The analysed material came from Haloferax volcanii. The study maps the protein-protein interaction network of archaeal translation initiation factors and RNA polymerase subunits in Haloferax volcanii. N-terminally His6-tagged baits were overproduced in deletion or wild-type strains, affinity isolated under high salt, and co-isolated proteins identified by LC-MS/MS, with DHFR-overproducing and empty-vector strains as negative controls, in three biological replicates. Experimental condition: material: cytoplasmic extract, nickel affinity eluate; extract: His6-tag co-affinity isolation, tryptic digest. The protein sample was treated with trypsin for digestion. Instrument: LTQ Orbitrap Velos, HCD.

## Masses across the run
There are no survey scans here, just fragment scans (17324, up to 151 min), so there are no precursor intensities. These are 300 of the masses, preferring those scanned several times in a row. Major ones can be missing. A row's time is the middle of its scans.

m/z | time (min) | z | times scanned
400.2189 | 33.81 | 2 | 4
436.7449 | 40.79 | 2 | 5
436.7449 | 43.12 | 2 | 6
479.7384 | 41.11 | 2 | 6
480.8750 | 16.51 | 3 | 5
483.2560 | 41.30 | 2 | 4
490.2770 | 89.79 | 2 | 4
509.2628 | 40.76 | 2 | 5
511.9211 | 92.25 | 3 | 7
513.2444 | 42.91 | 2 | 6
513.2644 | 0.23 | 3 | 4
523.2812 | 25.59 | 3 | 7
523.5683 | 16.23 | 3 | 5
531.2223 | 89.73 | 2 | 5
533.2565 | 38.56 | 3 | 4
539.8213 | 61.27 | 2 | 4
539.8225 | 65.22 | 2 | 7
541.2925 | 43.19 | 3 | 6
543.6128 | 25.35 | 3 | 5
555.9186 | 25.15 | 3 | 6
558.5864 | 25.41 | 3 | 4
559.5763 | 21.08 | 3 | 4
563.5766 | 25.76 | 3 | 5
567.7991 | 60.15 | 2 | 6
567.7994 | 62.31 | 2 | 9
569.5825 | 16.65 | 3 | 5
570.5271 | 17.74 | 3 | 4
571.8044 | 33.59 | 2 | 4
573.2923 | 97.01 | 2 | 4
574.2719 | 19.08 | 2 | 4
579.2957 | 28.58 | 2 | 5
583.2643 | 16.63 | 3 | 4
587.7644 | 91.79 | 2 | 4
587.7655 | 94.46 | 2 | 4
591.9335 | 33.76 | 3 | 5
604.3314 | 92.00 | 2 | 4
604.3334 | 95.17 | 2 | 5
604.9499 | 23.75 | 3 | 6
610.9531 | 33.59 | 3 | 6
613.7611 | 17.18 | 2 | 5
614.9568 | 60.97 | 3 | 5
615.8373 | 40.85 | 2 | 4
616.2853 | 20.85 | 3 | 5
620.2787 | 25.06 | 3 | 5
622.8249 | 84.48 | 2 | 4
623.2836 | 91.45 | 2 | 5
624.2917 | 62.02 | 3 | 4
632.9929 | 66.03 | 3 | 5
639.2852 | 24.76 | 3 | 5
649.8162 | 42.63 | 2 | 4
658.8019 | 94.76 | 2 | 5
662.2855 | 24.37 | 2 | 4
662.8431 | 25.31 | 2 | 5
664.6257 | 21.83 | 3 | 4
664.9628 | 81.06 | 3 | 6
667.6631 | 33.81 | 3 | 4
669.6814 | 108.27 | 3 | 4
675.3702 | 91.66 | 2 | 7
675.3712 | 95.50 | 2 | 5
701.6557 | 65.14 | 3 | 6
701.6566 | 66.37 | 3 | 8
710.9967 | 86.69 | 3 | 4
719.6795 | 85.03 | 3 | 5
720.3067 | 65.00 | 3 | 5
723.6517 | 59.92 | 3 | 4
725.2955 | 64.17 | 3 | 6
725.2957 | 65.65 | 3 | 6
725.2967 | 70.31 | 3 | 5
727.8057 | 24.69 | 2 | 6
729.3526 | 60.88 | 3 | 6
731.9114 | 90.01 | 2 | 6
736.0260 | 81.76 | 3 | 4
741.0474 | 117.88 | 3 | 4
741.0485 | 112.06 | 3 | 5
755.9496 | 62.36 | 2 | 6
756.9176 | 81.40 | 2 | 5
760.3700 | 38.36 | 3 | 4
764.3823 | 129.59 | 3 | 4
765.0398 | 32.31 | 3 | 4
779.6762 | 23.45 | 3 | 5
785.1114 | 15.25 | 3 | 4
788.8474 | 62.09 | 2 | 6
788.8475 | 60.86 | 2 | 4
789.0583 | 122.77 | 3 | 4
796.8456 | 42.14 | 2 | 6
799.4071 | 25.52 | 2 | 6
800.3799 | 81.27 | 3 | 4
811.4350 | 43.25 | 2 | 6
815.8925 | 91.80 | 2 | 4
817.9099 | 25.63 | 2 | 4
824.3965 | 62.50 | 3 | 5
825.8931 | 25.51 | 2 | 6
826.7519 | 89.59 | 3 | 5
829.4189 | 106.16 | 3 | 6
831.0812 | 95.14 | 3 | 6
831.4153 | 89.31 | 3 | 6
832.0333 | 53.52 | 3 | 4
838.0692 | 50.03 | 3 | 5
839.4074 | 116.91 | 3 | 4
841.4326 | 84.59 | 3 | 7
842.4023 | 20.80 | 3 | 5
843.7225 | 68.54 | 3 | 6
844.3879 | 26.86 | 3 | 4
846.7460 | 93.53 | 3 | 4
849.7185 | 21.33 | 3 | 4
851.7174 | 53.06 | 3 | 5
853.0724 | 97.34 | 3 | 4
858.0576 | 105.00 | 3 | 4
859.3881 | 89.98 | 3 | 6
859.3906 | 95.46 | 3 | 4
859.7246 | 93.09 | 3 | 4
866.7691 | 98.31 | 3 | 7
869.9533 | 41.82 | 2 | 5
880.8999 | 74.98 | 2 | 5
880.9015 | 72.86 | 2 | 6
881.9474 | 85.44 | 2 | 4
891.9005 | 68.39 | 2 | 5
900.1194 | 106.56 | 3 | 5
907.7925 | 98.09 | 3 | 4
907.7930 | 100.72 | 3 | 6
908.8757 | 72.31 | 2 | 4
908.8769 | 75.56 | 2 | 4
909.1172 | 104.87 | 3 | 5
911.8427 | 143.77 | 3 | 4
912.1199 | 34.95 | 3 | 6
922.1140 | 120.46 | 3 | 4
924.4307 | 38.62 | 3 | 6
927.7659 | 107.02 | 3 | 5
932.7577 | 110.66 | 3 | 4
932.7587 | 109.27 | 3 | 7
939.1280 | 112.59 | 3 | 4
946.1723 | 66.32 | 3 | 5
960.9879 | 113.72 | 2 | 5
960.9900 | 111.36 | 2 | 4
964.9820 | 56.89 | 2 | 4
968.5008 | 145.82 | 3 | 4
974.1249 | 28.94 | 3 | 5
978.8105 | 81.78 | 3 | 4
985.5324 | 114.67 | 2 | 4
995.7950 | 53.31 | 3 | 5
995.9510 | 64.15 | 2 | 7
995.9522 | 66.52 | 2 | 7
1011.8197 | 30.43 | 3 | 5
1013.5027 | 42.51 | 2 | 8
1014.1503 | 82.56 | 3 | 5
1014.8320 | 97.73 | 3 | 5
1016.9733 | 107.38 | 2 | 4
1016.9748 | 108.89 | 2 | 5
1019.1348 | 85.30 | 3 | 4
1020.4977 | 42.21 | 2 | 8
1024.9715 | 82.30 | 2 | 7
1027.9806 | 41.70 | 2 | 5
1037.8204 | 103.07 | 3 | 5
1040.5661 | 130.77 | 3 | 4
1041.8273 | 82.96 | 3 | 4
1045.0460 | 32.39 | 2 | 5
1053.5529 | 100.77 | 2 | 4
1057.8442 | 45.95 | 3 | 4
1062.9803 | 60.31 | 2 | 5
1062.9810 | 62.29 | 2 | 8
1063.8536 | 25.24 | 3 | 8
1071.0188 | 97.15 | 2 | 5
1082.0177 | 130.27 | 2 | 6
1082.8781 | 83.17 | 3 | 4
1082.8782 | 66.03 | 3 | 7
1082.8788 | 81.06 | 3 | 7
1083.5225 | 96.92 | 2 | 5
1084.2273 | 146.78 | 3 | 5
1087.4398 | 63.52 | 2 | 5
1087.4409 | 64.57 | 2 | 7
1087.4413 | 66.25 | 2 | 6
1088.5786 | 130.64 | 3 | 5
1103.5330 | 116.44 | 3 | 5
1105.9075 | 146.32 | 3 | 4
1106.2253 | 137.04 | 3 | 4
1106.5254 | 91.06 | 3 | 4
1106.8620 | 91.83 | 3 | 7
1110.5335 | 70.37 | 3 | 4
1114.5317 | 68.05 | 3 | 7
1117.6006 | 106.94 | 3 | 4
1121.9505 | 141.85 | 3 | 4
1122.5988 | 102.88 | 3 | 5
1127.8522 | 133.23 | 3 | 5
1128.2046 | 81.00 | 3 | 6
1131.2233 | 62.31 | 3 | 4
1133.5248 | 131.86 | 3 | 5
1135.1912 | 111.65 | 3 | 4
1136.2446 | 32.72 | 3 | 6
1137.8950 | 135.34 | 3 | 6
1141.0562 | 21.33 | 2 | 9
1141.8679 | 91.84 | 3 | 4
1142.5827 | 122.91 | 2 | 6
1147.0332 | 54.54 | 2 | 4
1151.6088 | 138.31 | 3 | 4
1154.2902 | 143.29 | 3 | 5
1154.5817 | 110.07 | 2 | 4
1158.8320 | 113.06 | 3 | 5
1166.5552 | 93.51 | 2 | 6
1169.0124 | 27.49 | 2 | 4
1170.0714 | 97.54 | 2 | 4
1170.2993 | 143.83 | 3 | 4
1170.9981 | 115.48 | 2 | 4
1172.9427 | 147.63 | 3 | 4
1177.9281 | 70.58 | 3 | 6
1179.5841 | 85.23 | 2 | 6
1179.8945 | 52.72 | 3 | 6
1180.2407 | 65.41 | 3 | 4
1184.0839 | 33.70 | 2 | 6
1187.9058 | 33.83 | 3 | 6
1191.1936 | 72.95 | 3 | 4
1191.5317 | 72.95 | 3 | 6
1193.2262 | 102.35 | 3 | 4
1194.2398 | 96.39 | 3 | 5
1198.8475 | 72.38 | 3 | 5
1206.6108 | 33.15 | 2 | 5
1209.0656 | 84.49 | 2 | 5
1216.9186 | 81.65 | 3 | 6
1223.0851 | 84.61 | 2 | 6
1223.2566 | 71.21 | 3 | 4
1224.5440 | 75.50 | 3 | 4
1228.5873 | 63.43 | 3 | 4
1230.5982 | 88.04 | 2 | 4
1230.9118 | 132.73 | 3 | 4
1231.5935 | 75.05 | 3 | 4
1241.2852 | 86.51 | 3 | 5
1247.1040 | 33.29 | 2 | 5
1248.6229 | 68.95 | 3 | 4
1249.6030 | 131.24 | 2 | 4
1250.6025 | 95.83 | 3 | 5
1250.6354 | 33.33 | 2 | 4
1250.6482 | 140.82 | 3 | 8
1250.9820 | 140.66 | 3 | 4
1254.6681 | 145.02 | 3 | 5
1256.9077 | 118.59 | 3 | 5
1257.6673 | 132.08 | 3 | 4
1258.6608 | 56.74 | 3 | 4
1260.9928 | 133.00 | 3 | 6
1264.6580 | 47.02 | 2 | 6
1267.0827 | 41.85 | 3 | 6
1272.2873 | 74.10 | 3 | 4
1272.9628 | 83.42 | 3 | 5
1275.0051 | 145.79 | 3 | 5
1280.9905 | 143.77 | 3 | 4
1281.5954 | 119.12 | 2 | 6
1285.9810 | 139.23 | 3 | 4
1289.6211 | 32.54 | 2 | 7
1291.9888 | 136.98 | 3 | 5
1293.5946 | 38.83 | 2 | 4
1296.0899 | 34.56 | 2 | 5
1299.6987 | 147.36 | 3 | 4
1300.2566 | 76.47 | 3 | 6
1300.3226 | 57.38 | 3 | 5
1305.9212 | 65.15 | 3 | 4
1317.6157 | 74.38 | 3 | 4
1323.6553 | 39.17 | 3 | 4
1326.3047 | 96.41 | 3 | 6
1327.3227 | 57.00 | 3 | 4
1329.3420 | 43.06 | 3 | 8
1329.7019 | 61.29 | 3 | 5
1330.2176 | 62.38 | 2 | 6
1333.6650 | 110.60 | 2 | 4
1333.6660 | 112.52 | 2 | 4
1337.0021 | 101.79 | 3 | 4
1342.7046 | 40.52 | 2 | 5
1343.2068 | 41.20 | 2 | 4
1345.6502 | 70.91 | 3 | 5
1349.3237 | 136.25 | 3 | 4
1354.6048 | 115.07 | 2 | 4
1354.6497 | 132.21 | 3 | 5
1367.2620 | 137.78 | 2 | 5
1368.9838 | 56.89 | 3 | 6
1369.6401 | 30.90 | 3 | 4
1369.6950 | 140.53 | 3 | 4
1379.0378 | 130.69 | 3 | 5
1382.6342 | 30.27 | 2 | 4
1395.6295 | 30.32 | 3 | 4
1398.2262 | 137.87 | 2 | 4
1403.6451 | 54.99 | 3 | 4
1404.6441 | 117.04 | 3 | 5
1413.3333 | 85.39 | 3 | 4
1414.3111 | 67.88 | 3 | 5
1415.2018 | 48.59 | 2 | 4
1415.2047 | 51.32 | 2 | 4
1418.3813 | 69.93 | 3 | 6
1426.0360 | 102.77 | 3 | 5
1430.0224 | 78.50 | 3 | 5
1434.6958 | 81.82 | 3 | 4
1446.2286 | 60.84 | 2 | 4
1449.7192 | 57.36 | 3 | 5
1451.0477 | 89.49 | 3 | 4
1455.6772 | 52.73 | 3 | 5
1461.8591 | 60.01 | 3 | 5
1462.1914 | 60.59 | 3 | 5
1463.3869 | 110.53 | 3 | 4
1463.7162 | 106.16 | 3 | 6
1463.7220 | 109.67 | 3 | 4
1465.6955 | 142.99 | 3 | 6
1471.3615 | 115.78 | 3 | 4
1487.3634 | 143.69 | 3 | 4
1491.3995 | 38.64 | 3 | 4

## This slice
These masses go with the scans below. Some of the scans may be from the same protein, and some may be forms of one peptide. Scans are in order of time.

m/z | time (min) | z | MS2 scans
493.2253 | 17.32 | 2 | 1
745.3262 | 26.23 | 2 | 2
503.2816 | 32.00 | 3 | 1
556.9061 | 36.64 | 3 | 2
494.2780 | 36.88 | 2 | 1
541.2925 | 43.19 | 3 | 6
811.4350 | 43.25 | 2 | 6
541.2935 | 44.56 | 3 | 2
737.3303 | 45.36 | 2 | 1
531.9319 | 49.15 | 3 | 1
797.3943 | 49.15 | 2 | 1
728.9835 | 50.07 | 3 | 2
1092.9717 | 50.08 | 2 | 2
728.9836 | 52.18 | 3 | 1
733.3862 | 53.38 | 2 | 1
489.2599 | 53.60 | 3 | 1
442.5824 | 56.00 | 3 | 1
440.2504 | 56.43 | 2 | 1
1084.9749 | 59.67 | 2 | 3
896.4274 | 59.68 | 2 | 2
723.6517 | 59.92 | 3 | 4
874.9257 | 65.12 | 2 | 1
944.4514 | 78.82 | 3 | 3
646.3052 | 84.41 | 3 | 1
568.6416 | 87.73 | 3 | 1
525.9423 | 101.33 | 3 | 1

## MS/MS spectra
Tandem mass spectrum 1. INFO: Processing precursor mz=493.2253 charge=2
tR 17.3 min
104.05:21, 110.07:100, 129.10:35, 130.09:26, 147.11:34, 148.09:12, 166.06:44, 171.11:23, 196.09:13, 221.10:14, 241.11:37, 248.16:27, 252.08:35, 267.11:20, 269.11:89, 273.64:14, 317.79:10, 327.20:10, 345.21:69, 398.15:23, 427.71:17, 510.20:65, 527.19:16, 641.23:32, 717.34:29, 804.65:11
Candidate: MHEENPTK 0.99
Source protein: NAD-dependent epimerase/dehydratase family protein (JK351_11940, A0A8T5C4A5)
Ion assignments:
104.05  immonium M
110.07  immonium H
129.10  y1-H2O
130.09  y1-NH3
147.11  y1
241.11  a2
248.16  y2
267.11  HE internal
269.11  b2
327.20  y3-H2O
345.21  y3
398.15  b3
427.71  y7^2+
510.20  HEEN internal
527.19  b4
641.23  b5
717.34  y6

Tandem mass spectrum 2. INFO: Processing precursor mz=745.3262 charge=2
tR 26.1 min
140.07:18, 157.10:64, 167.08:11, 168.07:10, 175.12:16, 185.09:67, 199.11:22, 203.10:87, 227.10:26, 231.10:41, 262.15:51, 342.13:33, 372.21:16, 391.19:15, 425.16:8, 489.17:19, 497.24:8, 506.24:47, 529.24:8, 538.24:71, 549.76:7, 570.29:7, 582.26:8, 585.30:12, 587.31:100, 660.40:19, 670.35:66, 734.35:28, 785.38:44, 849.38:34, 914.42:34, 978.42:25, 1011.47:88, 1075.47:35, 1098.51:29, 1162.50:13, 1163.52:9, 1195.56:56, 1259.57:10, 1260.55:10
Candidate: TEPSPEDM(ox)PVESR 0.99
Source protein: NAD-dependent epimerase/dehydratase family protein (JK351_11940, A0A8T5C4A5)
Ion assignments:
157.10  PS-CO internal
167.08  PS-H2O internal
175.12  y1
185.09  PS internal
199.11  EP-CO internal
203.10  a2
227.10  EP internal
231.10  b2
262.15  y2
342.13  PED internal
391.19  y3
489.17  PEDM(ox) internal
506.24  y9-CH4SO^2+
529.24  y9-H2O^2+
538.24  y9^2+
570.29  y5-NH3
587.31  y5
670.35  y6-CH4SO
734.35  y6
785.38  y7-CH4SO
849.38  y7
914.42  y8-CH4SO
978.42  y8
1011.47  y9-CH4SO
1075.47  y9
1098.51  y10-CH4SO
1162.50  y10
1195.56  y11-CH4SO
1259.57  y11

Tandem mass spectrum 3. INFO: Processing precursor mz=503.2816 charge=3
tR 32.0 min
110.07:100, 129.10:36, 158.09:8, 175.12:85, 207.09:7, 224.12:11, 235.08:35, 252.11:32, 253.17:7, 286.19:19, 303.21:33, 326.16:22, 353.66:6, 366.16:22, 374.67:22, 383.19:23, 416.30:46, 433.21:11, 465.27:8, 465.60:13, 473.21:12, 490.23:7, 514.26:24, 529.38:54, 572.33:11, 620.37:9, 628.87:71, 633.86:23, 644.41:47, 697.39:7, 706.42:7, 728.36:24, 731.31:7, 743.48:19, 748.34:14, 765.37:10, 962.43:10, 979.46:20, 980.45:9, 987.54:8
Candidate: NHLREDVDLIKR 0.99
Source protein: serine O-acetyltransferase (FQA18_17640, A0A6C0UYX3)
Ion assignments:
110.07  immonium H
158.09  y1-NH3
175.12  y1
224.12  a2
235.08  b2-NH3
252.11  b2
286.19  y2-NH3
303.21  y2
374.67  b6-NH3^2+
383.19  b6^2+
416.30  y3
465.27  y11^3+
465.60  y11^3+ M+1
490.23  b8^2+
514.26  LRED internal
529.38  y4
572.33  y9^2+
628.87  y10^2+
644.41  y5
743.48  y6
748.34  b6-NH3
765.37  b6
962.43  b8-NH3
979.46  b8
987.54  y8

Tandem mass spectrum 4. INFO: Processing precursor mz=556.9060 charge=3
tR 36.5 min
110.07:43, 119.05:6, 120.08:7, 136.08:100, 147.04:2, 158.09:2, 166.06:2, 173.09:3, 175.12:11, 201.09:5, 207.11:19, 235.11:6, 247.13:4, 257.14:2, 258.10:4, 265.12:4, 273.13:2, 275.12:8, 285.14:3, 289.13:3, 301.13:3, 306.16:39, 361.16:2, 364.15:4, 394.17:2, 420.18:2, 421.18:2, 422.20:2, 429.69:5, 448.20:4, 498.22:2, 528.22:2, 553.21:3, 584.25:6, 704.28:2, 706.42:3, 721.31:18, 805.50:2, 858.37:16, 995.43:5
Candidate: YAEYFHHHYDMR 0.99
Source protein: a variant or close relative of NAD-dependent epimerase/dehydratase family protein (JK351_11940, A0A8T5C4A5)
Ion assignments:
110.07  immonium H
120.08  immonium F
136.08  immonium Y
158.09  y1-NH3
173.09  AE-CO internal
175.12  y1
201.09  AE internal
207.11  a2
235.11  b2
247.13  HH-CO internal
257.14  FH-CO internal
273.13  HY-CO internal
275.12  HH internal
285.14  FH internal
289.13  y2-NH3
301.13  HY internal
306.16  y2
361.16  y5^2+
364.15  b3
421.18  y3
422.20  FHH internal
429.69  y6^2+
448.20  YFH internal
498.22  y7^2+
553.21  HHYD internal
584.25  y4
704.28  y5-NH3
721.31  y5
858.37  y6
995.43  y7

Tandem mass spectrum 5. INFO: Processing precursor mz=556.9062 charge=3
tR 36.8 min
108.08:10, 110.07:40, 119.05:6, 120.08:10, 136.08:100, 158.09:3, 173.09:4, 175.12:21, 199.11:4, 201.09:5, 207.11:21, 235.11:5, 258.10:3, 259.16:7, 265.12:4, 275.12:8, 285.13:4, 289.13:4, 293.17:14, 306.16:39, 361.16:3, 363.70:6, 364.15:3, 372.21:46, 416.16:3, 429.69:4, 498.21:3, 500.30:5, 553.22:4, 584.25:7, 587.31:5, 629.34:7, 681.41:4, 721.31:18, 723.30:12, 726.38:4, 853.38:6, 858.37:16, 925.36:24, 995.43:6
Same precursor as scan 4 and at about the same time. The peaks in common include that scan's y2, y4, y5, y5^2+, y6, y6^2+, y7 and y7^2+.
Candidate: YAEYFHHHYDMR 0.99
Source protein: a variant or close relative of NAD-dependent epimerase/dehydratase family protein (JK351_11940, A0A8T5C4A5)
Ion assignments:
110.07  immonium H
120.08  immonium F
136.08  immonium Y
158.09  y1-NH3
173.09  AE-CO internal
175.12  y1
201.09  AE internal
207.11  a2
235.11  b2
275.12  HH internal
285.13  FH internal
289.13  y2-NH3
306.16  y2
361.16  y5^2+
364.15  b3
416.16  HYD internal
429.69  y6^2+
498.21  y7^2+
553.22  HHYD internal
584.25  y4
721.31  y5
858.37  y6
995.43  y7

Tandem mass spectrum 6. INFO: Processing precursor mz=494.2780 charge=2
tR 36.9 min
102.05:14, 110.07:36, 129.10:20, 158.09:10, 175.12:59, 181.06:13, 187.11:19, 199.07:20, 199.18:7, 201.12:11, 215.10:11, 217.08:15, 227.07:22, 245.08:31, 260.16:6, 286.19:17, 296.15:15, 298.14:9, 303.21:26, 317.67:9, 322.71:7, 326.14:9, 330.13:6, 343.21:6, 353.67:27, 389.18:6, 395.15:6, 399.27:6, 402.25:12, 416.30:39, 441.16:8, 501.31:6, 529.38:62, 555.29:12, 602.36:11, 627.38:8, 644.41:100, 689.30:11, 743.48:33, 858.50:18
Relative to scan 3, this peptide measures about 520.28 Da lighter. Recurring here: scan 3's y1, y2, y3, y4, y5 and y6.
Candidate: EDVDLIKR 0.99
Source protein: serine O-acetyltransferase (FQA18_17640, A0A6C0UYX3)
Ion assignments:
102.05  a1
158.09  y1-NH3
175.12  y1
187.11  DV-CO internal
215.10  DV internal
217.08  a2
227.07  b2-H2O
245.08  b2
286.19  y2-NH3
303.21  y2
322.71  y5^2+
326.14  b3-H2O
330.13  DVD internal
399.27  y3-NH3
416.30  y3
441.16  b4-H2O
529.38  y4
627.38  y5-NH3
644.41  y5
743.48  y6
858.50  y7

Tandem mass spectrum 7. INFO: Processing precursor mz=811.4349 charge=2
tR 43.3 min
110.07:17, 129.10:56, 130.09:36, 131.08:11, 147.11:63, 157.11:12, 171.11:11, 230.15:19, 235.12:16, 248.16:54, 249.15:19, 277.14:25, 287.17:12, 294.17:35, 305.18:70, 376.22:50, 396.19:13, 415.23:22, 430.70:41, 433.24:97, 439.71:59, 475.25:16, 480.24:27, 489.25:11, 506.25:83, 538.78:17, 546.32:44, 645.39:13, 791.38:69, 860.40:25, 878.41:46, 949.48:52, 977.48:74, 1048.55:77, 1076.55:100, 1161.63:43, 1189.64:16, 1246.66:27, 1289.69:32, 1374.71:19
Candidate: RHPDIGDSVVIGAGTK 0.99
Source protein: serine O-acetyltransferase (FQA18_17640, A0A6C0UYX3)
Ion assignments:
110.07  immonium H
129.10  y1-H2O
130.09  y1-NH3
147.11  y1
171.11  IG internal
230.15  y2-H2O
235.12  HP internal
248.16  y2
277.14  b2-NH3
287.17  y3-H2O
294.17  b2
305.18  y3
376.22  y4
415.23  y5-H2O
430.70  b8-H2O^2+
433.24  y5
439.71  b8^2+
480.24  b9-H2O^2+
506.25  b4
538.78  b10^2+
546.32  y6
645.39  y7
791.38  b7
860.40  b8-H2O
878.41  b8
949.48  a9
977.48  b9
1048.55  a10
1076.55  b10
1161.63  a11
1189.64  b11
1246.66  b12
1374.71  b14

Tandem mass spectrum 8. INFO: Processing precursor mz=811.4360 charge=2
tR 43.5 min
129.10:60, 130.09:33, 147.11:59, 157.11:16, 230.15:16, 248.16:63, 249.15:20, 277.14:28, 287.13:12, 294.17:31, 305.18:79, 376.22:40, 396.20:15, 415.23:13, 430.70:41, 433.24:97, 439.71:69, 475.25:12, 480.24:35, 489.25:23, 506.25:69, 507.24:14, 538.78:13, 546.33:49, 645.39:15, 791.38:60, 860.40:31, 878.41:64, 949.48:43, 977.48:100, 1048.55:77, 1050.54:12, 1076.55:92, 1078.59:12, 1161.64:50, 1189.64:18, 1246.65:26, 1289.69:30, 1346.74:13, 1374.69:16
The same precursor as scan 7 and at about the same time. Recurring here: scan 7's b12, y1, y2, y3, y4, y5, y6 and y7.
Candidate: RHPDIGDSVVIGAGTK 0.99
Source protein: serine O-acetyltransferase (FQA18_17640, A0A6C0UYX3)
Ion assignments:
129.10  y1-H2O
130.09  y1-NH3
147.11  y1
230.15  y2-H2O
248.16  y2
277.14  b2-NH3
287.13  GAGT internal
294.17  b2
305.18  y3
376.22  y4
415.23  y5-H2O
430.70  b8-H2O^2+
433.24  y5
439.71  b8^2+
480.24  b9-H2O^2+
489.25  b9^2+
506.25  b4
538.78  b10^2+
546.33  y6
645.39  y7
791.38  b7
860.40  b8-H2O
878.41  b8
949.48  a9
977.48  b9
1048.55  a10
1076.55  b10
1161.64  a11
1189.64  b11
1246.65  b12

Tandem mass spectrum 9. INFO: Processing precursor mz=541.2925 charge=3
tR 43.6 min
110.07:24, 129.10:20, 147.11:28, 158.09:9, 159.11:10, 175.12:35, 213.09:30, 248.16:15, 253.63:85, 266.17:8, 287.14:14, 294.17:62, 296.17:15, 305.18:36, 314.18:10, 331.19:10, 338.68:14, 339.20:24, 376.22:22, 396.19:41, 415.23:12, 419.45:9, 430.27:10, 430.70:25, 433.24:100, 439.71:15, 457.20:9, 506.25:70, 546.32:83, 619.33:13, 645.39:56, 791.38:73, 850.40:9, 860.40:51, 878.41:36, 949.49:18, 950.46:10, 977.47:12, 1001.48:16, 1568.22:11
The same neutral mass as scan 7, in a different charge state and at about the same time. Shared peaks include that scan's b8^2+, y1, y2, y3, y4, y5, y6 and y7.
Candidate: RHPDIGDSVVIGAGTK 0.99
Source protein: serine O-acetyltransferase (FQA18_17640, A0A6C0UYX3)
Ion assignments:
110.07  immonium H
129.10  y1-H2O
147.11  y1
213.09  PD internal
248.16  y2
253.63  b4^2+
266.17  a2
287.14  GAGT internal
294.17  b2
305.18  y3
338.68  b6^2+
376.22  y4
396.19  b7^2+
415.23  y5-H2O
430.70  b8-H2O^2+
433.24  y5
439.71  b8^2+
506.25  b4
546.32  y6
619.33  b5
645.39  y7
791.38  b7
860.40  b8-H2O
878.41  b8

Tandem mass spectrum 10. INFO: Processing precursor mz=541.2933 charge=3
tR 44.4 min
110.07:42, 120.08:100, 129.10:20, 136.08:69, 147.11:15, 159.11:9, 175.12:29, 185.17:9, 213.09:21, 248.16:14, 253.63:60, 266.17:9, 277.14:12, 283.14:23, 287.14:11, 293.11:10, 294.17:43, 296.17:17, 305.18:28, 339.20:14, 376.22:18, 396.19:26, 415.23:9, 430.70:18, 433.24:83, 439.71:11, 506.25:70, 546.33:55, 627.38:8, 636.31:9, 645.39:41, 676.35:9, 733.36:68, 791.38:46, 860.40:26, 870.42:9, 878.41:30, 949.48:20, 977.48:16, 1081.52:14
The same neutral mass as scan 8, at another charge. Recurring here: that scan's b9, y1, y2, y3, y4, y5, y6 and y7.
Candidate: RHPDIGDSVVIGAGTK 0.99
Source protein: serine O-acetyltransferase (FQA18_17640, A0A6C0UYX3)
Ion assignments:
110.07  immonium H
129.10  y1-H2O
147.11  y1
213.09  PD internal
248.16  y2
253.63  b4^2+
266.17  a2
277.14  b2-NH3
287.14  GAGT internal
294.17  b2
305.18  y3
376.22  y4
396.19  b7^2+
415.23  y5-H2O
430.70  b8-H2O^2+
433.24  y5
439.71  b8^2+
506.25  b4
546.33  y6
627.38  y7-H2O
645.39  y7
676.35  b6
791.38  b7
860.40  b8-H2O
878.41  b8
949.48  a9
977.48  b9
Probably co-isolated: FYETPNHPFQGER, charge 3, m/z 541.25; its peaks: y1 175.12, y5 636.31, y6 733.36, y7 870.42, y9 1081.52

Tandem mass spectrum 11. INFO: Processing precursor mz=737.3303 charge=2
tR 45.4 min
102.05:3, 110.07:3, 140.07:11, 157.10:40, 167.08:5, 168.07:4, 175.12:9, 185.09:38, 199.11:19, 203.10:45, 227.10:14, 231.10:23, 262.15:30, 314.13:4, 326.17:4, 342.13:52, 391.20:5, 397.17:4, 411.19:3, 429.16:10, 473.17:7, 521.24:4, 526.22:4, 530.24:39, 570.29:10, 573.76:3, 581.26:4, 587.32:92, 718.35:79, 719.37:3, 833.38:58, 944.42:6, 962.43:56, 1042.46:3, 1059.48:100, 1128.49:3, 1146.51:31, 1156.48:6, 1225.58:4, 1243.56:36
Against scan 2, the neutral mass is about 15.99 Da lighter. Recurring here: scan 2's b2, y1, y2, y3 and y5. Shifted by that mass, divided by the ion's charge: that scan's y6 to 718.35, y7 to 833.38, y8 to 962.43, y9 to 1059.48, y9^2+ to 530.24.
Candidate: TEPSPEDMPVESR 0.99
Source protein: NAD-dependent epimerase/dehydratase family protein (JK351_11940, A0A8T5C4A5)
Ion assignments:
102.05  immonium E
157.10  PS-CO internal
167.08  PS-H2O internal
175.12  y1
185.09  PS internal
199.11  EP-CO internal
203.10  a2
227.10  EP internal
231.10  b2
262.15  y2
314.13  EPS internal
326.17  PVE internal
342.13  PED internal
391.20  y3
397.17  b4-H2O
411.19  EPSP internal
429.16  SPED internal
473.17  PEDM internal
521.24  y9-H2O^2+
530.24  y9^2+
570.29  y5-NH3
573.76  y10^2+
587.32  y5
718.35  y6
833.38  y7
944.42  y8-H2O
962.43  y8
1042.46  y9-NH3
1059.48  y9
1128.49  y10-H2O
1146.51  y10
1243.56  y11

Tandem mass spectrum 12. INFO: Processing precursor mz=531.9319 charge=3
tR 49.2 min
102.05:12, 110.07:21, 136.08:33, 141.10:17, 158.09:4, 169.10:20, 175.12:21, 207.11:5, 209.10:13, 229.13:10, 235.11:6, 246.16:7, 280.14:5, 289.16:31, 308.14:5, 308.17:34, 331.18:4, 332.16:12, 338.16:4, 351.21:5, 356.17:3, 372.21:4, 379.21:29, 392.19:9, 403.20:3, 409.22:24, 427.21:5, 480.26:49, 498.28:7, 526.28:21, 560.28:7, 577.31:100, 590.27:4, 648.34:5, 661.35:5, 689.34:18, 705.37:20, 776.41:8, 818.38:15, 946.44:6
Candidate: VAHAFYEAGAPAYAR 0.99
Source protein: serine O-acetyltransferase (FQA18_17640, A0A6C0UYX3)
Ion assignments:
102.05  immonium E
110.07  immonium H
136.08  immonium Y
141.10  AP-CO internal
158.09  y1-NH3
169.10  AP internal
175.12  y1
207.11  AY-CO internal
209.10  AH internal
229.13  y2-NH3
235.11  AY internal
246.16  y2
280.14  AHA internal
289.16  y5^2+
308.17  b3
332.16  PAY internal
351.21  a4
356.17  HAF internal
379.21  b4
392.19  y3-NH3
403.20  APAY internal
409.22  y3
427.21  AHAF internal
480.26  y4
498.28  a5
526.28  b5
560.28  y5-NH3
577.31  y5
648.34  y6
661.35  a6
689.34  b6
705.37  y7
776.41  y8
818.38  b7
946.44  b9

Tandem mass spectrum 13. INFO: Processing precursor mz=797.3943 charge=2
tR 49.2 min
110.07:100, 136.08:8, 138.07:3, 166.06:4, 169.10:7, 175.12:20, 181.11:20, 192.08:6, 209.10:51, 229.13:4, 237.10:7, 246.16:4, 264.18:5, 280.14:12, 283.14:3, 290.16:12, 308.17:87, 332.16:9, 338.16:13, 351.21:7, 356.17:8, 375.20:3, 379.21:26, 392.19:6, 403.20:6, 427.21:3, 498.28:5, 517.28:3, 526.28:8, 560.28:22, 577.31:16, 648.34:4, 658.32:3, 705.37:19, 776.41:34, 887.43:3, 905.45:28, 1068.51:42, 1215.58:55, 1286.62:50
The same neutral mass as scan 12, in a different charge state and at about the same time. The peaks in common include that scan's b4, b5, y1, y2, y5, y6, y7 and y8.
Candidate: VAHAFYEAGAPAYAR 0.99
Source protein: serine O-acetyltransferase (FQA18_17640, A0A6C0UYX3)
Ion assignments:
110.07  immonium H
136.08  immonium Y
169.10  AP internal
175.12  y1
181.11  AH-CO internal
209.10  AH internal
229.13  y2-NH3
246.16  y2
280.14  AHA internal
290.16  b3-H2O
308.17  b3
332.16  PAY internal
351.21  a4
356.17  HAF internal
379.21  b4
392.19  y3-NH3
403.20  APAY internal
427.21  AHAF internal
498.28  a5
526.28  b5
560.28  y5-NH3
577.31  y5
648.34  y6
705.37  y7
776.41  y8
887.43  y9-H2O
905.45  y9
1068.51  y10
1215.58  y11
1286.62  y12

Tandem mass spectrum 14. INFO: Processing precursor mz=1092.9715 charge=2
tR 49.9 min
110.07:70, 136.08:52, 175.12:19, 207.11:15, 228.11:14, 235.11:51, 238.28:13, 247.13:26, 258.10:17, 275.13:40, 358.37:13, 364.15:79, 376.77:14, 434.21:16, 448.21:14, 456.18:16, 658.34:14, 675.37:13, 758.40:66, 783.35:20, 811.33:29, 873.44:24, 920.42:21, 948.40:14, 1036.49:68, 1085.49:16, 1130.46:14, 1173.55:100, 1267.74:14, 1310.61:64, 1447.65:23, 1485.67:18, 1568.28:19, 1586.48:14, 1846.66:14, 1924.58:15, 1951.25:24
Candidate: YAEYFHHHYDM(ox)QLAGMR 0.90
Source protein: NAD-dependent epimerase/dehydratase family protein (JK351_11940, A0A8T5C4A5)
Ion assignments:
110.07  immonium H
136.08  immonium Y
175.12  y1
207.11  a2
235.11  b2
364.15  b3
434.21  y4
658.34  y6-NH3
675.37  y6
758.40  y7-CH4SO
811.33  b6
948.40  b7
1036.49  y9-CH4SO
1173.55  y10-CH4SO
1310.61  y11-CH4SO

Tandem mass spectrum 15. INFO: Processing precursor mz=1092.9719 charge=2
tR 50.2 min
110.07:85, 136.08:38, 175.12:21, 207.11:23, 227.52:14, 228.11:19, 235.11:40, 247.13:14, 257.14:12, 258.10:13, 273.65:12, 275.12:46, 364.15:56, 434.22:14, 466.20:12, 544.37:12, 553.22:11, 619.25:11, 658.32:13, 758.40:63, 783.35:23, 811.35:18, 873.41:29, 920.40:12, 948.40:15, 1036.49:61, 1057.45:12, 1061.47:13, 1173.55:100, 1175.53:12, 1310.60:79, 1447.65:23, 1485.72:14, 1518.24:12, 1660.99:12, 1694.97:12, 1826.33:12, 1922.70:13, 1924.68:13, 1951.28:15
Same precursor as scan 14 and at about the same time. Shared peaks include scan 14's b2, b3, b7, y1 and y4.
Candidate: YAEYFHHHYDM(ox)QLAGMR 0.90
Source protein: NAD-dependent epimerase/dehydratase family protein (JK351_11940, A0A8T5C4A5)
Ion assignments:
110.07  immonium H
136.08  immonium Y
175.12  y1
207.11  a2
235.11  b2
364.15  b3
434.22  y4
553.22  HHYD internal
758.40  y7-CH4SO
920.40  y8-NH3
948.40  b7
1036.49  y9-CH4SO
1173.55  y10-CH4SO
1310.60  y11-CH4SO
1447.65  y12-CH4SO

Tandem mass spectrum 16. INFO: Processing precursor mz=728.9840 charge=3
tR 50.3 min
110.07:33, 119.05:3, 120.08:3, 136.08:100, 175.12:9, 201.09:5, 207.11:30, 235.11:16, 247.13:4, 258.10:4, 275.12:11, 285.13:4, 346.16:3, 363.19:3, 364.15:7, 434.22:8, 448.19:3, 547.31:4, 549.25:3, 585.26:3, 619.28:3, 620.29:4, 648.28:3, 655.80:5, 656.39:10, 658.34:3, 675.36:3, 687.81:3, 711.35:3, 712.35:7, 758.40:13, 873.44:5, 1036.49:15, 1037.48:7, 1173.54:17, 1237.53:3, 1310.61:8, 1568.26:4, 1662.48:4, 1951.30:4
Same neutral mass as scan 15, at another charge and at about the same time. Recurring here: scan 15's b2, b3, y1 and y4.
Candidate: YAEYFHHHYDM(ox)QLAGMR 0.99
Source protein: NAD-dependent epimerase/dehydratase family protein (JK351_11940, A0A8T5C4A5)
Ion assignments:
110.07  immonium H
120.08  immonium F
136.08  immonium Y
175.12  y1
201.09  AE internal
207.11  a2
235.11  b2
275.12  HH internal
285.13  FH internal
346.16  y3-NH3
363.19  y3
364.15  b3
434.22  y4
547.31  y5
619.28  y10^2+
655.80  y11-CH4SO^2+
658.34  y6-NH3
675.36  y6
687.81  y11^2+
758.40  y7-CH4SO
1036.49  y9-CH4SO
1173.54  y10-CH4SO
1237.53  y10
1310.61  y11-CH4SO

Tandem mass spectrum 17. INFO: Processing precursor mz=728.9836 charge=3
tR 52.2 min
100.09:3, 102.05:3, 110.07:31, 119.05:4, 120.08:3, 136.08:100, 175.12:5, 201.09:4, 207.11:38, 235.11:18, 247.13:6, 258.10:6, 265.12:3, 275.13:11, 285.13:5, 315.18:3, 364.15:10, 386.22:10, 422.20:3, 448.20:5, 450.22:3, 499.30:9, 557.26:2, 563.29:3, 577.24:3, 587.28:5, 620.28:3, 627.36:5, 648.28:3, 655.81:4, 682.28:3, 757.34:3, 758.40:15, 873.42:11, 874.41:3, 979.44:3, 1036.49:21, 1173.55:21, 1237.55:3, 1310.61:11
The same neutral mass as scan 15, in a different charge state, but 2 min later. A modification may sit on another residue here, which would move the fragments between the two sites. Recurring here: that scan's b2, b3 and y1.
Candidate: YAEYFHHHYDMQLAGM(ox)R 0.85; or anything else 0.15
Source protein: NAD-dependent epimerase/dehydratase family protein (JK351_11940, A0A8T5C4A5)
Ion assignments:
102.05  immonium E
110.07  immonium H
120.08  immonium F
136.08  immonium Y
175.12  y1
201.09  AE internal
207.11  a2
235.11  b2
247.13  HH-CO internal
275.13  HH internal
285.13  FH internal
315.18  y3-CH4SO
364.15  b3
386.22  y4-CH4SO
422.20  FHH internal
448.20  YFH internal
450.22  y4
499.30  y5-CH4SO
577.24  EYFH internal
627.36  y6-CH4SO
682.28  b10^2+
758.40  y7-CH4SO
873.42  y8-CH4SO
1036.49  y9-CH4SO
1173.55  y10-CH4SO
1237.55  y10
1310.61  y11-CH4SO

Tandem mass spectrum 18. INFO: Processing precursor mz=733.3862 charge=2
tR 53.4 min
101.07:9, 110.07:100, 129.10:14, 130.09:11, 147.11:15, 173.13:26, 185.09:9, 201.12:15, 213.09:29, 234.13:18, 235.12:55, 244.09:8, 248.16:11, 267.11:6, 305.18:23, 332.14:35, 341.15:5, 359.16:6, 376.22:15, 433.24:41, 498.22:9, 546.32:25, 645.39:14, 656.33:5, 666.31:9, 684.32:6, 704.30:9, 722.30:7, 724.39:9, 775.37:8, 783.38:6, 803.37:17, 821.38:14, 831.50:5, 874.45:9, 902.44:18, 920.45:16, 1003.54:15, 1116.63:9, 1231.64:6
Against scan 7, the neutral mass is about 156.10 Da lighter. The peaks in common include that scan's y1, y2, y3, y4, y5, y6 and y7. Shifted by that mass: scan 7's b8 to 722.30 (b7 here), b9 to 821.38 (b8 here), b10 to 920.45 (b9 here).
Candidate: HPDIGDSVVIGAGTK 0.99
Source protein: serine O-acetyltransferase (FQA18_17640, A0A6C0UYX3)
Ion assignments:
110.07  immonium H
129.10  y1-H2O
130.09  y1-NH3
147.11  y1
185.09  PD-CO internal
213.09  PD internal
235.12  b2
248.16  y2
305.18  y3
332.14  b3-H2O
359.16  GDSV internal
376.22  y4
433.24  y5
498.22  PDIGD internal
546.32  y6
645.39  y7
704.30  b7-H2O
722.30  b7
724.39  p-H2O^2+
803.37  b8-H2O
821.38  b8
831.50  y9
902.44  b9-H2O
920.45  b9
1003.54  y11
1116.63  y12
1231.64  y13

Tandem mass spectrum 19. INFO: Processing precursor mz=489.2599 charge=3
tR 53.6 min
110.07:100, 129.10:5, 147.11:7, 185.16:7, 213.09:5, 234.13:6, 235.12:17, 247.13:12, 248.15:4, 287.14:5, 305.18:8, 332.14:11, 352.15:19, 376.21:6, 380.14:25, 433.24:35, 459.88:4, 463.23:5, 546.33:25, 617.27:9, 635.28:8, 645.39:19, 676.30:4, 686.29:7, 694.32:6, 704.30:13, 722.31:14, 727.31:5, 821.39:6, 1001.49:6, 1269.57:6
Same neutral mass as scan 18, at another charge and at about the same time. Recurring here: that scan's b7, b8, y1, y3, y4, y5, y6 and y7.
Candidate: HPDIGDSVVIGAGTK 0.99
Source protein: serine O-acetyltransferase (FQA18_17640, A0A6C0UYX3)
Ion assignments:
110.07  immonium H
129.10  y1-H2O
147.11  y1
213.09  PD internal
235.12  b2
305.18  y3
332.14  b3-H2O
376.21  y4
433.24  y5
463.23  b4
546.33  y6
617.27  b6-H2O
635.28  b6
645.39  y7
694.32  a7
704.30  b7-H2O
722.31  b7
821.39  b8

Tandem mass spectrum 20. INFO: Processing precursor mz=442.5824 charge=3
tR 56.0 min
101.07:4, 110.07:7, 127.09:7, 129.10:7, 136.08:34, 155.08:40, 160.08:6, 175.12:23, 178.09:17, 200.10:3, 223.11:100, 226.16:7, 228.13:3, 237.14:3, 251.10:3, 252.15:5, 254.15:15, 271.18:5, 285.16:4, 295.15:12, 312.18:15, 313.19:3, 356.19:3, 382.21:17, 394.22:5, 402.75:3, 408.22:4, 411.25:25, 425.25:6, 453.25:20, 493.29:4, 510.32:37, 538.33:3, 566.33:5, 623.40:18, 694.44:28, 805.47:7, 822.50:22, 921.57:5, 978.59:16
Candidate: SYPGVQAIVVHR 0.99
Source protein: serine O-acetyltransferase (FQA18_17640, A0A6C0UYX3)
Ion assignments:
101.07  immonium Q
110.07  immonium H
127.09  PG-CO internal
136.08  immonium Y
155.08  PG internal
175.12  y1
200.10  QA internal
223.11  a2
228.13  VQ internal
237.14  VH internal
251.10  b2
254.15  PGV internal
285.16  GVQ internal
295.15  y2-NH3
312.18  y2
313.19  QAI internal
356.19  GVQA internal
382.21  PGVQ internal
394.22  y3-NH3
411.25  y3
453.25  PGVQA internal
493.29  y4-NH3
510.32  y4
538.33  y10^2+
566.33  PGVQAI internal
623.40  y5
694.44  y6
805.47  y7-NH3
822.50  y7
921.57  y8
978.59  y9

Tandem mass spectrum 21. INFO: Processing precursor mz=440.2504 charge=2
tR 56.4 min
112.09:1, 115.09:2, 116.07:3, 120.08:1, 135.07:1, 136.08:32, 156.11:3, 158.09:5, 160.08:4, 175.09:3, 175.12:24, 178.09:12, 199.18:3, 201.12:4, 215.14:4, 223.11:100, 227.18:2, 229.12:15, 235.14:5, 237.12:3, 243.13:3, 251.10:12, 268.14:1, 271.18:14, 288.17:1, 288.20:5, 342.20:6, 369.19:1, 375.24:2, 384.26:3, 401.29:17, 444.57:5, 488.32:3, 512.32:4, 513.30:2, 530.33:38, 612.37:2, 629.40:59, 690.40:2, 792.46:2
Candidate: SYVEIIR 0.98
Source protein: serine O-acetyltransferase (FQA18_17640, A0A6C0UYX3)
Ion assignments:
112.09  immonium R-NH3
136.08  immonium Y
158.09  y1-NH3
175.12  y1
199.18  II-CO internal
201.12  VE-CO internal
215.14  EI-CO internal
223.11  a2
227.18  II internal
229.12  VE internal
243.13  EI internal
251.10  b2
271.18  y2-NH3
288.20  y2
342.20  VEI internal
384.26  y3-NH3
401.29  y3
512.32  y4-H2O
513.30  y4-NH3
530.33  y4
612.37  y5-NH3
629.40  y5
792.46  y6

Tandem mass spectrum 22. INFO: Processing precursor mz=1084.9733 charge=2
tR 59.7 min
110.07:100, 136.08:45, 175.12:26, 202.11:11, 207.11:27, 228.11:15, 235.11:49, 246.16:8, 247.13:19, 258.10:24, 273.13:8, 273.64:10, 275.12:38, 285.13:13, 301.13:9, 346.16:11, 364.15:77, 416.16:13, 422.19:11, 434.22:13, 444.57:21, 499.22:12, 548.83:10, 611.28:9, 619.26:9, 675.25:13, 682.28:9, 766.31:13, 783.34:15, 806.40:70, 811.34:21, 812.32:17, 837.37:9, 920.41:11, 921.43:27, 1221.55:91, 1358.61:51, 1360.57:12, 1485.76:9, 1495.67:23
Compared with scan 14, the neutral mass is about 16.00 Da lighter. The peaks in common include scan 14's b2, b3, b6, y1 and y4.
Candidate: YAEYFHHHYDMQLAGMR 0.99
Source protein: NAD-dependent epimerase/dehydratase family protein (JK351_11940, A0A8T5C4A5)
Ion assignments:
110.07  immonium H
136.08  immonium Y
175.12  y1
207.11  a2
235.11  b2
247.13  HH-CO internal
273.13  HY-CO internal
275.12  HH internal
301.13  HY internal
346.16  y3-NH3
364.15  b3
416.16  HYD internal
422.19  FHH internal
434.22  y4
611.28  y10^2+
682.28  b10^2+
783.34  a6
806.40  y7
811.34  b6
921.43  y8
1221.55  y10
1358.61  y11
1495.67  y12

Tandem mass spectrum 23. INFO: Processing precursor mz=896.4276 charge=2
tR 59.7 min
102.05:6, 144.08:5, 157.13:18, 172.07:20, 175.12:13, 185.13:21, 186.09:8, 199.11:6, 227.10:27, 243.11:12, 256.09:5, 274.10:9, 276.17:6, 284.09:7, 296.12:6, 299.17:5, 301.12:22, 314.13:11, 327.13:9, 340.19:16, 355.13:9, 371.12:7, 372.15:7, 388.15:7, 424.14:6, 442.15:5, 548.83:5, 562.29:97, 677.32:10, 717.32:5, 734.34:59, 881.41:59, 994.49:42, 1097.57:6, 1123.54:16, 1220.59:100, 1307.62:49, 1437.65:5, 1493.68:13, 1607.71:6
Candidate: IANGESPELFGDGTQTR 0.99
Source protein: NAD-dependent epimerase/dehydratase family protein (JK351_11940, A0A8T5C4A5)
Ion assignments:
102.05  immonium E
144.08  NG-CO internal
157.13  a2
172.07  NG internal
175.12  y1
185.13  b2
186.09  AN internal
199.11  PE-CO internal
227.10  PE internal
243.11  ANG internal
256.09  GES-H2O internal
274.10  GES internal
276.17  y2
296.12  ESP-H2O internal
299.17  b3
301.12  NGE internal
314.13  ESP internal
340.19  PEL internal
372.15  ANGE internal
388.15  NGES internal
562.29  y5
677.32  y6
717.32  y7-NH3
734.34  y7
881.41  y8
994.49  y9
1123.54  y10
1220.59  y11
1307.62  y12
1493.68  y14

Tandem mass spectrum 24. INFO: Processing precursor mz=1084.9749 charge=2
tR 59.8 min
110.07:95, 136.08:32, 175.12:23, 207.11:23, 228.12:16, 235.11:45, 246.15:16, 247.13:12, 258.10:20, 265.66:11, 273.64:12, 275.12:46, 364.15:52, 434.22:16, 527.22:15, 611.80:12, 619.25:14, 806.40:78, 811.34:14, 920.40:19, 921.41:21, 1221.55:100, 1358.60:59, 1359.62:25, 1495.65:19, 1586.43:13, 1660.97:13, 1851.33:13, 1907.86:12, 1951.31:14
The same precursor as scan 22 and at about the same time. Shared peaks include scan 22's b3, b6, y1, y4, y7, y10, y11 and y12.
Candidate: YAEYFHHHYDMQLAGMR 0.99
Source protein: NAD-dependent epimerase/dehydratase family protein (JK351_11940, A0A8T5C4A5)
Ion assignments:
110.07  immonium H
136.08  immonium Y
175.12  y1
207.11  a2
235.11  b2
247.13  HH-CO internal
275.12  HH internal
364.15  b3
434.22  y4
527.22  b4
806.40  y7
811.34  b6
1221.55  y10
1358.60  y11
1495.65  y12

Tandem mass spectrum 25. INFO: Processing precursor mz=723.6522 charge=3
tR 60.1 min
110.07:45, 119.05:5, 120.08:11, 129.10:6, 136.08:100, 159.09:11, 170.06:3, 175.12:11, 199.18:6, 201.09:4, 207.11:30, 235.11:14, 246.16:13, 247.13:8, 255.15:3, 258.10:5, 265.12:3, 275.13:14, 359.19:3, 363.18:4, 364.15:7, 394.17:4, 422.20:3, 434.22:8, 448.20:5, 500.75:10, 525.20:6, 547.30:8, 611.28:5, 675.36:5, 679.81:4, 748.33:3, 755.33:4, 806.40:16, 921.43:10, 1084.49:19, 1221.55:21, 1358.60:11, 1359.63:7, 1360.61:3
The same neutral mass as scan 24, in a different charge state and at about the same time. Recurring here: that scan's b2, b3, y1, y4, y7, y10 and y11.
Candidate: YAEYFHHHYDMQLAGMR 0.99
Source protein: NAD-dependent epimerase/dehydratase family protein (JK351_11940, A0A8T5C4A5)
Ion assignments:
110.07  immonium H
120.08  immonium F
136.08  immonium Y
175.12  y1
201.09  AE internal
207.11  a2
235.11  b2
247.13  HH-CO internal
275.13  HH internal
363.18  y3
364.15  b3
422.20  FHH internal
434.22  y4
448.20  YFH internal
547.30  y5
611.28  y10^2+
675.36  y6
679.81  y11^2+
748.33  y12^2+
806.40  y7
921.43  y8
1084.49  y9
1221.55  y10
1358.60  y11

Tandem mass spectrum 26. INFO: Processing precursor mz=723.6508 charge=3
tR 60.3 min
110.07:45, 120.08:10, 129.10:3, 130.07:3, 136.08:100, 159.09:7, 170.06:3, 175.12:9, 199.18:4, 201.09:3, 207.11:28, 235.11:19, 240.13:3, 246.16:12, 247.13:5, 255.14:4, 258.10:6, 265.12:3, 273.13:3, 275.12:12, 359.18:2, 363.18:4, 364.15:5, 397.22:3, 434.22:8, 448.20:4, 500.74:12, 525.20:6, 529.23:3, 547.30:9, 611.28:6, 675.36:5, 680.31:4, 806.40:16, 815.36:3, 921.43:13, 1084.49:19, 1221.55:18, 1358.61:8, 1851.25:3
The same neutral mass as scan 22, at another charge. Shared peaks include that scan's b3, y1, y4, y7, y8, y10, y10^2+ and y11.
Candidate: YAEYFHHHYDMQLAGMR 0.99
Source protein: NAD-dependent epimerase/dehydratase family protein (JK351_11940, A0A8T5C4A5)
Ion assignments:
110.07  immonium H
120.08  immonium F
136.08  immonium Y
175.12  y1
201.09  AE internal
207.11  a2
235.11  b2
247.13  HH-CO internal
275.12  HH internal
363.18  y3
364.15  b3
434.22  y4
448.20  YFH internal
547.30  y5
611.28  y10^2+
675.36  y6
806.40  y7
921.43  y8
1084.49  y9
1221.55  y10
1358.61  y11

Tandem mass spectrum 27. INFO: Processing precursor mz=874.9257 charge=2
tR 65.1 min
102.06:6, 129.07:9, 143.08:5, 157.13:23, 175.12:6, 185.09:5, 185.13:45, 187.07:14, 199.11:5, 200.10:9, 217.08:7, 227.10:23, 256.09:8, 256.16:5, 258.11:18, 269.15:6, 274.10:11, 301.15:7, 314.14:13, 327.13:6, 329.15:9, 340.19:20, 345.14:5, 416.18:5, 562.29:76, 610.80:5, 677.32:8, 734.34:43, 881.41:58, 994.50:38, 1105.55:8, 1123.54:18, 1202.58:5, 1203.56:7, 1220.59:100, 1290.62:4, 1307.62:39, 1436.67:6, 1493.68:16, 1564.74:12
Candidate: IAAGESPELFGDGTQTR 0.99
Source protein: a variant or close relative of NAD-dependent epimerase/dehydratase family protein (JK351_11940, A0A8T5C4A5)
Ion assignments:
102.06  immonium E
129.07  AG internal
143.08  AA internal
157.13  a2
175.12  y1
185.09  SP internal
185.13  b2
187.07  GE internal
199.11  PE-CO internal
200.10  AAG internal
217.08  ES internal
227.10  PE internal
256.09  GES-H2O internal
256.16  b3
258.11  AGE internal
274.10  GES internal
314.14  ESP internal
340.19  PEL internal
345.14  AGES internal
562.29  y5
610.80  y11^2+
677.32  y6
734.34  y7
881.41  y8
994.50  y9
1123.54  y10
1202.58  y11-H2O
1203.56  y11-NH3
1220.59  y11
1307.62  y12
1436.67  y13
1493.68  y14
1564.74  y15

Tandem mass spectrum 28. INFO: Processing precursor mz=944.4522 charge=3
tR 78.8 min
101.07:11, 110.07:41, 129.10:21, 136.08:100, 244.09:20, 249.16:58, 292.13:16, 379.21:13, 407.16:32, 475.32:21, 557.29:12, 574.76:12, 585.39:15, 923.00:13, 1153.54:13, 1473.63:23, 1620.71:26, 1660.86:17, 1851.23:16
Candidate: IYQDVTLGALHFEEDEDDEHSLKK 0.60; or anything else 0.40
Source protein: serine O-acetyltransferase (FQA18_17640, A0A6C0UYX3), if the peptide is right
Ion assignments:
101.07  immonium Q
110.07  immonium H
129.10  y1-H2O
136.08  immonium Y
244.09  QD internal
249.16  a2
292.13  YQ internal
379.21  GALH internal
407.16  YQD internal
475.32  y4
1473.63  y12
1620.71  y13

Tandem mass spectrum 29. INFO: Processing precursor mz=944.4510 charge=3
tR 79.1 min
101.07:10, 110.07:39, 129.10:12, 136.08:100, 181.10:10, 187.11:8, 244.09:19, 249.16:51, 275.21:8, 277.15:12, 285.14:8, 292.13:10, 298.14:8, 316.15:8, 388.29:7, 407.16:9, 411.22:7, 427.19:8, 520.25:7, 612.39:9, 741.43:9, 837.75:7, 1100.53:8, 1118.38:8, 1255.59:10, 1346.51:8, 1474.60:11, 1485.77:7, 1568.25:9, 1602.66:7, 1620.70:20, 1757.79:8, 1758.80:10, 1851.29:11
Candidate: IYQDVTLGALHFEEDEDDEHSLKK 0.90
Source protein: serine O-acetyltransferase (FQA18_17640, A0A6C0UYX3)
Ion assignments:
101.07  immonium Q
110.07  immonium H
129.10  y1-H2O
136.08  immonium Y
244.09  QD internal
249.16  a2
275.21  y2
277.15  b2
285.14  HF internal
292.13  YQ internal
298.14  DVT-H2O internal
316.15  DVT internal
388.29  y3
407.16  YQD internal
612.39  y5
741.43  y6
1100.53  y9
1602.66  y13-H2O
1620.70  y13
1757.79  y14
1758.80  y14 M+1

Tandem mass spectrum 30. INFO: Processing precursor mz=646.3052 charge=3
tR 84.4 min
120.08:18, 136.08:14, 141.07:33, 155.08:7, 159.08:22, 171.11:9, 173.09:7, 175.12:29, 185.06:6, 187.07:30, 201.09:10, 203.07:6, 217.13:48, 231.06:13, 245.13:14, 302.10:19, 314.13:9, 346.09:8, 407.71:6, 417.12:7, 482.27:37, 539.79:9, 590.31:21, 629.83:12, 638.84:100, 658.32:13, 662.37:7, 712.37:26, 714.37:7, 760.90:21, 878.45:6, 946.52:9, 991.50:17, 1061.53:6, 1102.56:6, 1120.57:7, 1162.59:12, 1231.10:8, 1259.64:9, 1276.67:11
Candidate: ADDDPFPTDTSLSFPRR 0.99
Source protein: serine O-acetyltransferase (FQA18_17640, A0A6C0UYX3)
Ion assignments:
120.08  immonium F
159.08  a2
175.12  y1
187.07  b2
203.07  DD-CO internal
217.13  PF-CO internal
231.06  DD internal
245.13  PF internal
302.10  b3
314.13  PTD internal
346.09  DDD internal
417.12  b4
482.27  y8^2+
539.79  y9^2+
590.31  y10^2+
629.83  y11-H2O^2+
638.84  y11^2+
662.37  y5
712.37  y12^2+
760.90  y13^2+
946.52  y8-NH3
1061.53  y9-NH3
1162.59  y10-NH3
1259.64  y11-NH3
1276.67  y11

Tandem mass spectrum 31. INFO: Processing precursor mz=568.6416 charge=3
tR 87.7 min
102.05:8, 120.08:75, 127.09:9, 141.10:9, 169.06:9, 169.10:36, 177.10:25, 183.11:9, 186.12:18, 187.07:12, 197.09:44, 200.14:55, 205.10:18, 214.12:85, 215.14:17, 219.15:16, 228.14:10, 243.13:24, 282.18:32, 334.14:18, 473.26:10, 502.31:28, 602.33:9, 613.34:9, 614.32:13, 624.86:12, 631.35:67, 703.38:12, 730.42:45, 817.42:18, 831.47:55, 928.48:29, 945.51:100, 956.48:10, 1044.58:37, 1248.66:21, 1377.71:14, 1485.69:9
Candidate: VNIEGFVNTVEQARK 0.99
Source protein: NAD-dependent epimerase/dehydratase family protein (JK351_11940, A0A8T5C4A5)
Ion assignments:
102.05  immonium E
120.08  immonium F
169.06  EG-H2O internal
177.10  GF-CO internal
186.12  a2
187.07  EG internal
197.09  b2-NH3
200.14  NI-CO internal
205.10  GF internal
214.12  b2
215.14  IE-CO internal
228.14  NI internal
243.13  IE internal
334.14  EGF internal
473.26  y8^2+
502.31  y4
613.34  y5-H2O
614.32  y5-NH3
631.35  y5
730.42  y6
831.47  y7
928.48  y8-NH3
945.51  y8
956.48  b9-H2O
1044.58  y9
1248.66  y11
1377.71  y12

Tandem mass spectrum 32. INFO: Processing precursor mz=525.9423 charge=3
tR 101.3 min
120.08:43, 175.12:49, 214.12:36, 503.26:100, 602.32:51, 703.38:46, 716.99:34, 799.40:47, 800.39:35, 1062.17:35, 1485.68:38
Relative to scan 31, this peptide measures about 128.10 Da lighter. The peaks in common include that scan's b2. Shifted by that mass: that scan's y5 to 503.26 (y4 here), y6 to 602.32 (y5 here), y7 to 703.38 (y6 here).
Candidate: VNIEGFVNTVEQAR 0.90
Source protein: NAD-dependent epimerase/dehydratase family protein (JK351_11940, A0A8T5C4A5)
Ion assignments:
120.08  immonium F
175.12  y1
214.12  b2
503.26  y4
602.32  y5
703.38  y6
799.40  y7-H2O
800.39  y7-NH3

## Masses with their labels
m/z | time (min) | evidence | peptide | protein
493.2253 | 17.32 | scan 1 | MHEENPTK | NAD-dependent epimerase/dehydratase family protein (A0A8T5C4A5)
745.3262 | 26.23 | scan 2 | TEPSPEDM(ox)PVESR | NAD-dependent epimerase/dehydratase family protein (A0A8T5C4A5)
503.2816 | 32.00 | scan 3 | NHLREDVDLIKR | serine O-acetyltransferase (A0A6C0UYX3)
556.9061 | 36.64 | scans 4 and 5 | YAEYFHHHYDMR | a variant or close relative of NAD-dependent epimerase/dehydratase family protein (A0A8T5C4A5)
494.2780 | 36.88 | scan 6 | EDVDLIKR | serine O-acetyltransferase (A0A6C0UYX3)
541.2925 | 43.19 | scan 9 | RHPDIGDSVVIGAGTK | serine O-acetyltransferase (A0A6C0UYX3)
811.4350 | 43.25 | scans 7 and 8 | RHPDIGDSVVIGAGTK | serine O-acetyltransferase (A0A6C0UYX3)
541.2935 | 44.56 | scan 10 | RHPDIGDSVVIGAGTK | serine O-acetyltransferase (A0A6C0UYX3)
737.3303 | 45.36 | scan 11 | TEPSPEDMPVESR | NAD-dependent epimerase/dehydratase family protein (A0A8T5C4A5)
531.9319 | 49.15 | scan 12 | VAHAFYEAGAPAYAR | serine O-acetyltransferase (A0A6C0UYX3)
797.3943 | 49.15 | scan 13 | VAHAFYEAGAPAYAR | serine O-acetyltransferase (A0A6C0UYX3)
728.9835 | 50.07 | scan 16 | YAEYFHHHYDM(ox)QLAGMR | NAD-dependent epimerase/dehydratase family protein (A0A8T5C4A5)
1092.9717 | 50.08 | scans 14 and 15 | YAEYFHHHYDM(ox)QLAGMR | NAD-dependent epimerase/dehydratase family protein (A0A8T5C4A5)
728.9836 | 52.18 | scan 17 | YAEYFHHHYDMQLAGM(ox)R | NAD-dependent epimerase/dehydratase family protein (A0A8T5C4A5)
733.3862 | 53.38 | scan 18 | HPDIGDSVVIGAGTK | serine O-acetyltransferase (A0A6C0UYX3)
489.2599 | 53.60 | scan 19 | HPDIGDSVVIGAGTK | serine O-acetyltransferase (A0A6C0UYX3)
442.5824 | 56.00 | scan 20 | SYPGVQAIVVHR | serine O-acetyltransferase (A0A6C0UYX3)
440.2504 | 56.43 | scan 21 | SYVEIIR | serine O-acetyltransferase (A0A6C0UYX3)
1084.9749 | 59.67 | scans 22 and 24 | YAEYFHHHYDMQLAGMR | NAD-dependent epimerase/dehydratase family protein (A0A8T5C4A5)
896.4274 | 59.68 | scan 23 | IANGESPELFGDGTQTR | NAD-dependent epimerase/dehydratase family protein (A0A8T5C4A5)
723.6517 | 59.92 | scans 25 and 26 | YAEYFHHHYDMQLAGMR | NAD-dependent epimerase/dehydratase family protein (A0A8T5C4A5)
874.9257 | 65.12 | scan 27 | IAAGESPELFGDGTQTR | a variant or close relative of NAD-dependent epimerase/dehydratase family protein (A0A8T5C4A5)
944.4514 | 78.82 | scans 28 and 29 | IYQDVTLGALHFEEDEDDEHSLKK | serine O-acetyltransferase (A0A6C0UYX3)
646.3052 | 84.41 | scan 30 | ADDDPFPTDTSLSFPRR | serine O-acetyltransferase (A0A6C0UYX3)
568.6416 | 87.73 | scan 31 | VNIEGFVNTVEQARK | NAD-dependent epimerase/dehydratase family protein (A0A8T5C4A5)
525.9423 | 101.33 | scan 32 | VNIEGFVNTVEQAR | NAD-dependent epimerase/dehydratase family protein (A0A8T5C4A5)

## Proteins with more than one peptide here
- Scans 1, 2, 4, 5, 11, 14, 15, 16, 17, 22, 23, 24, 25, 26, 27, 31 and 32: 8 peptides of NAD-dependent epimerase/dehydratase family protein (JK351_11940, A0A8T5C4A5) or of its close relatives.
- Scans 3, 6, 7, 8, 9, 10, 12, 13, 18, 19, 20, 21, 29 and 30: 9 peptides of serine O-acetyltransferase (FQA18_17640, A0A6C0UYX3). These scans cover residues 19-47, 123-156, 202-225 and 229-244 of its 287 residues. Scan 28 may belong here too.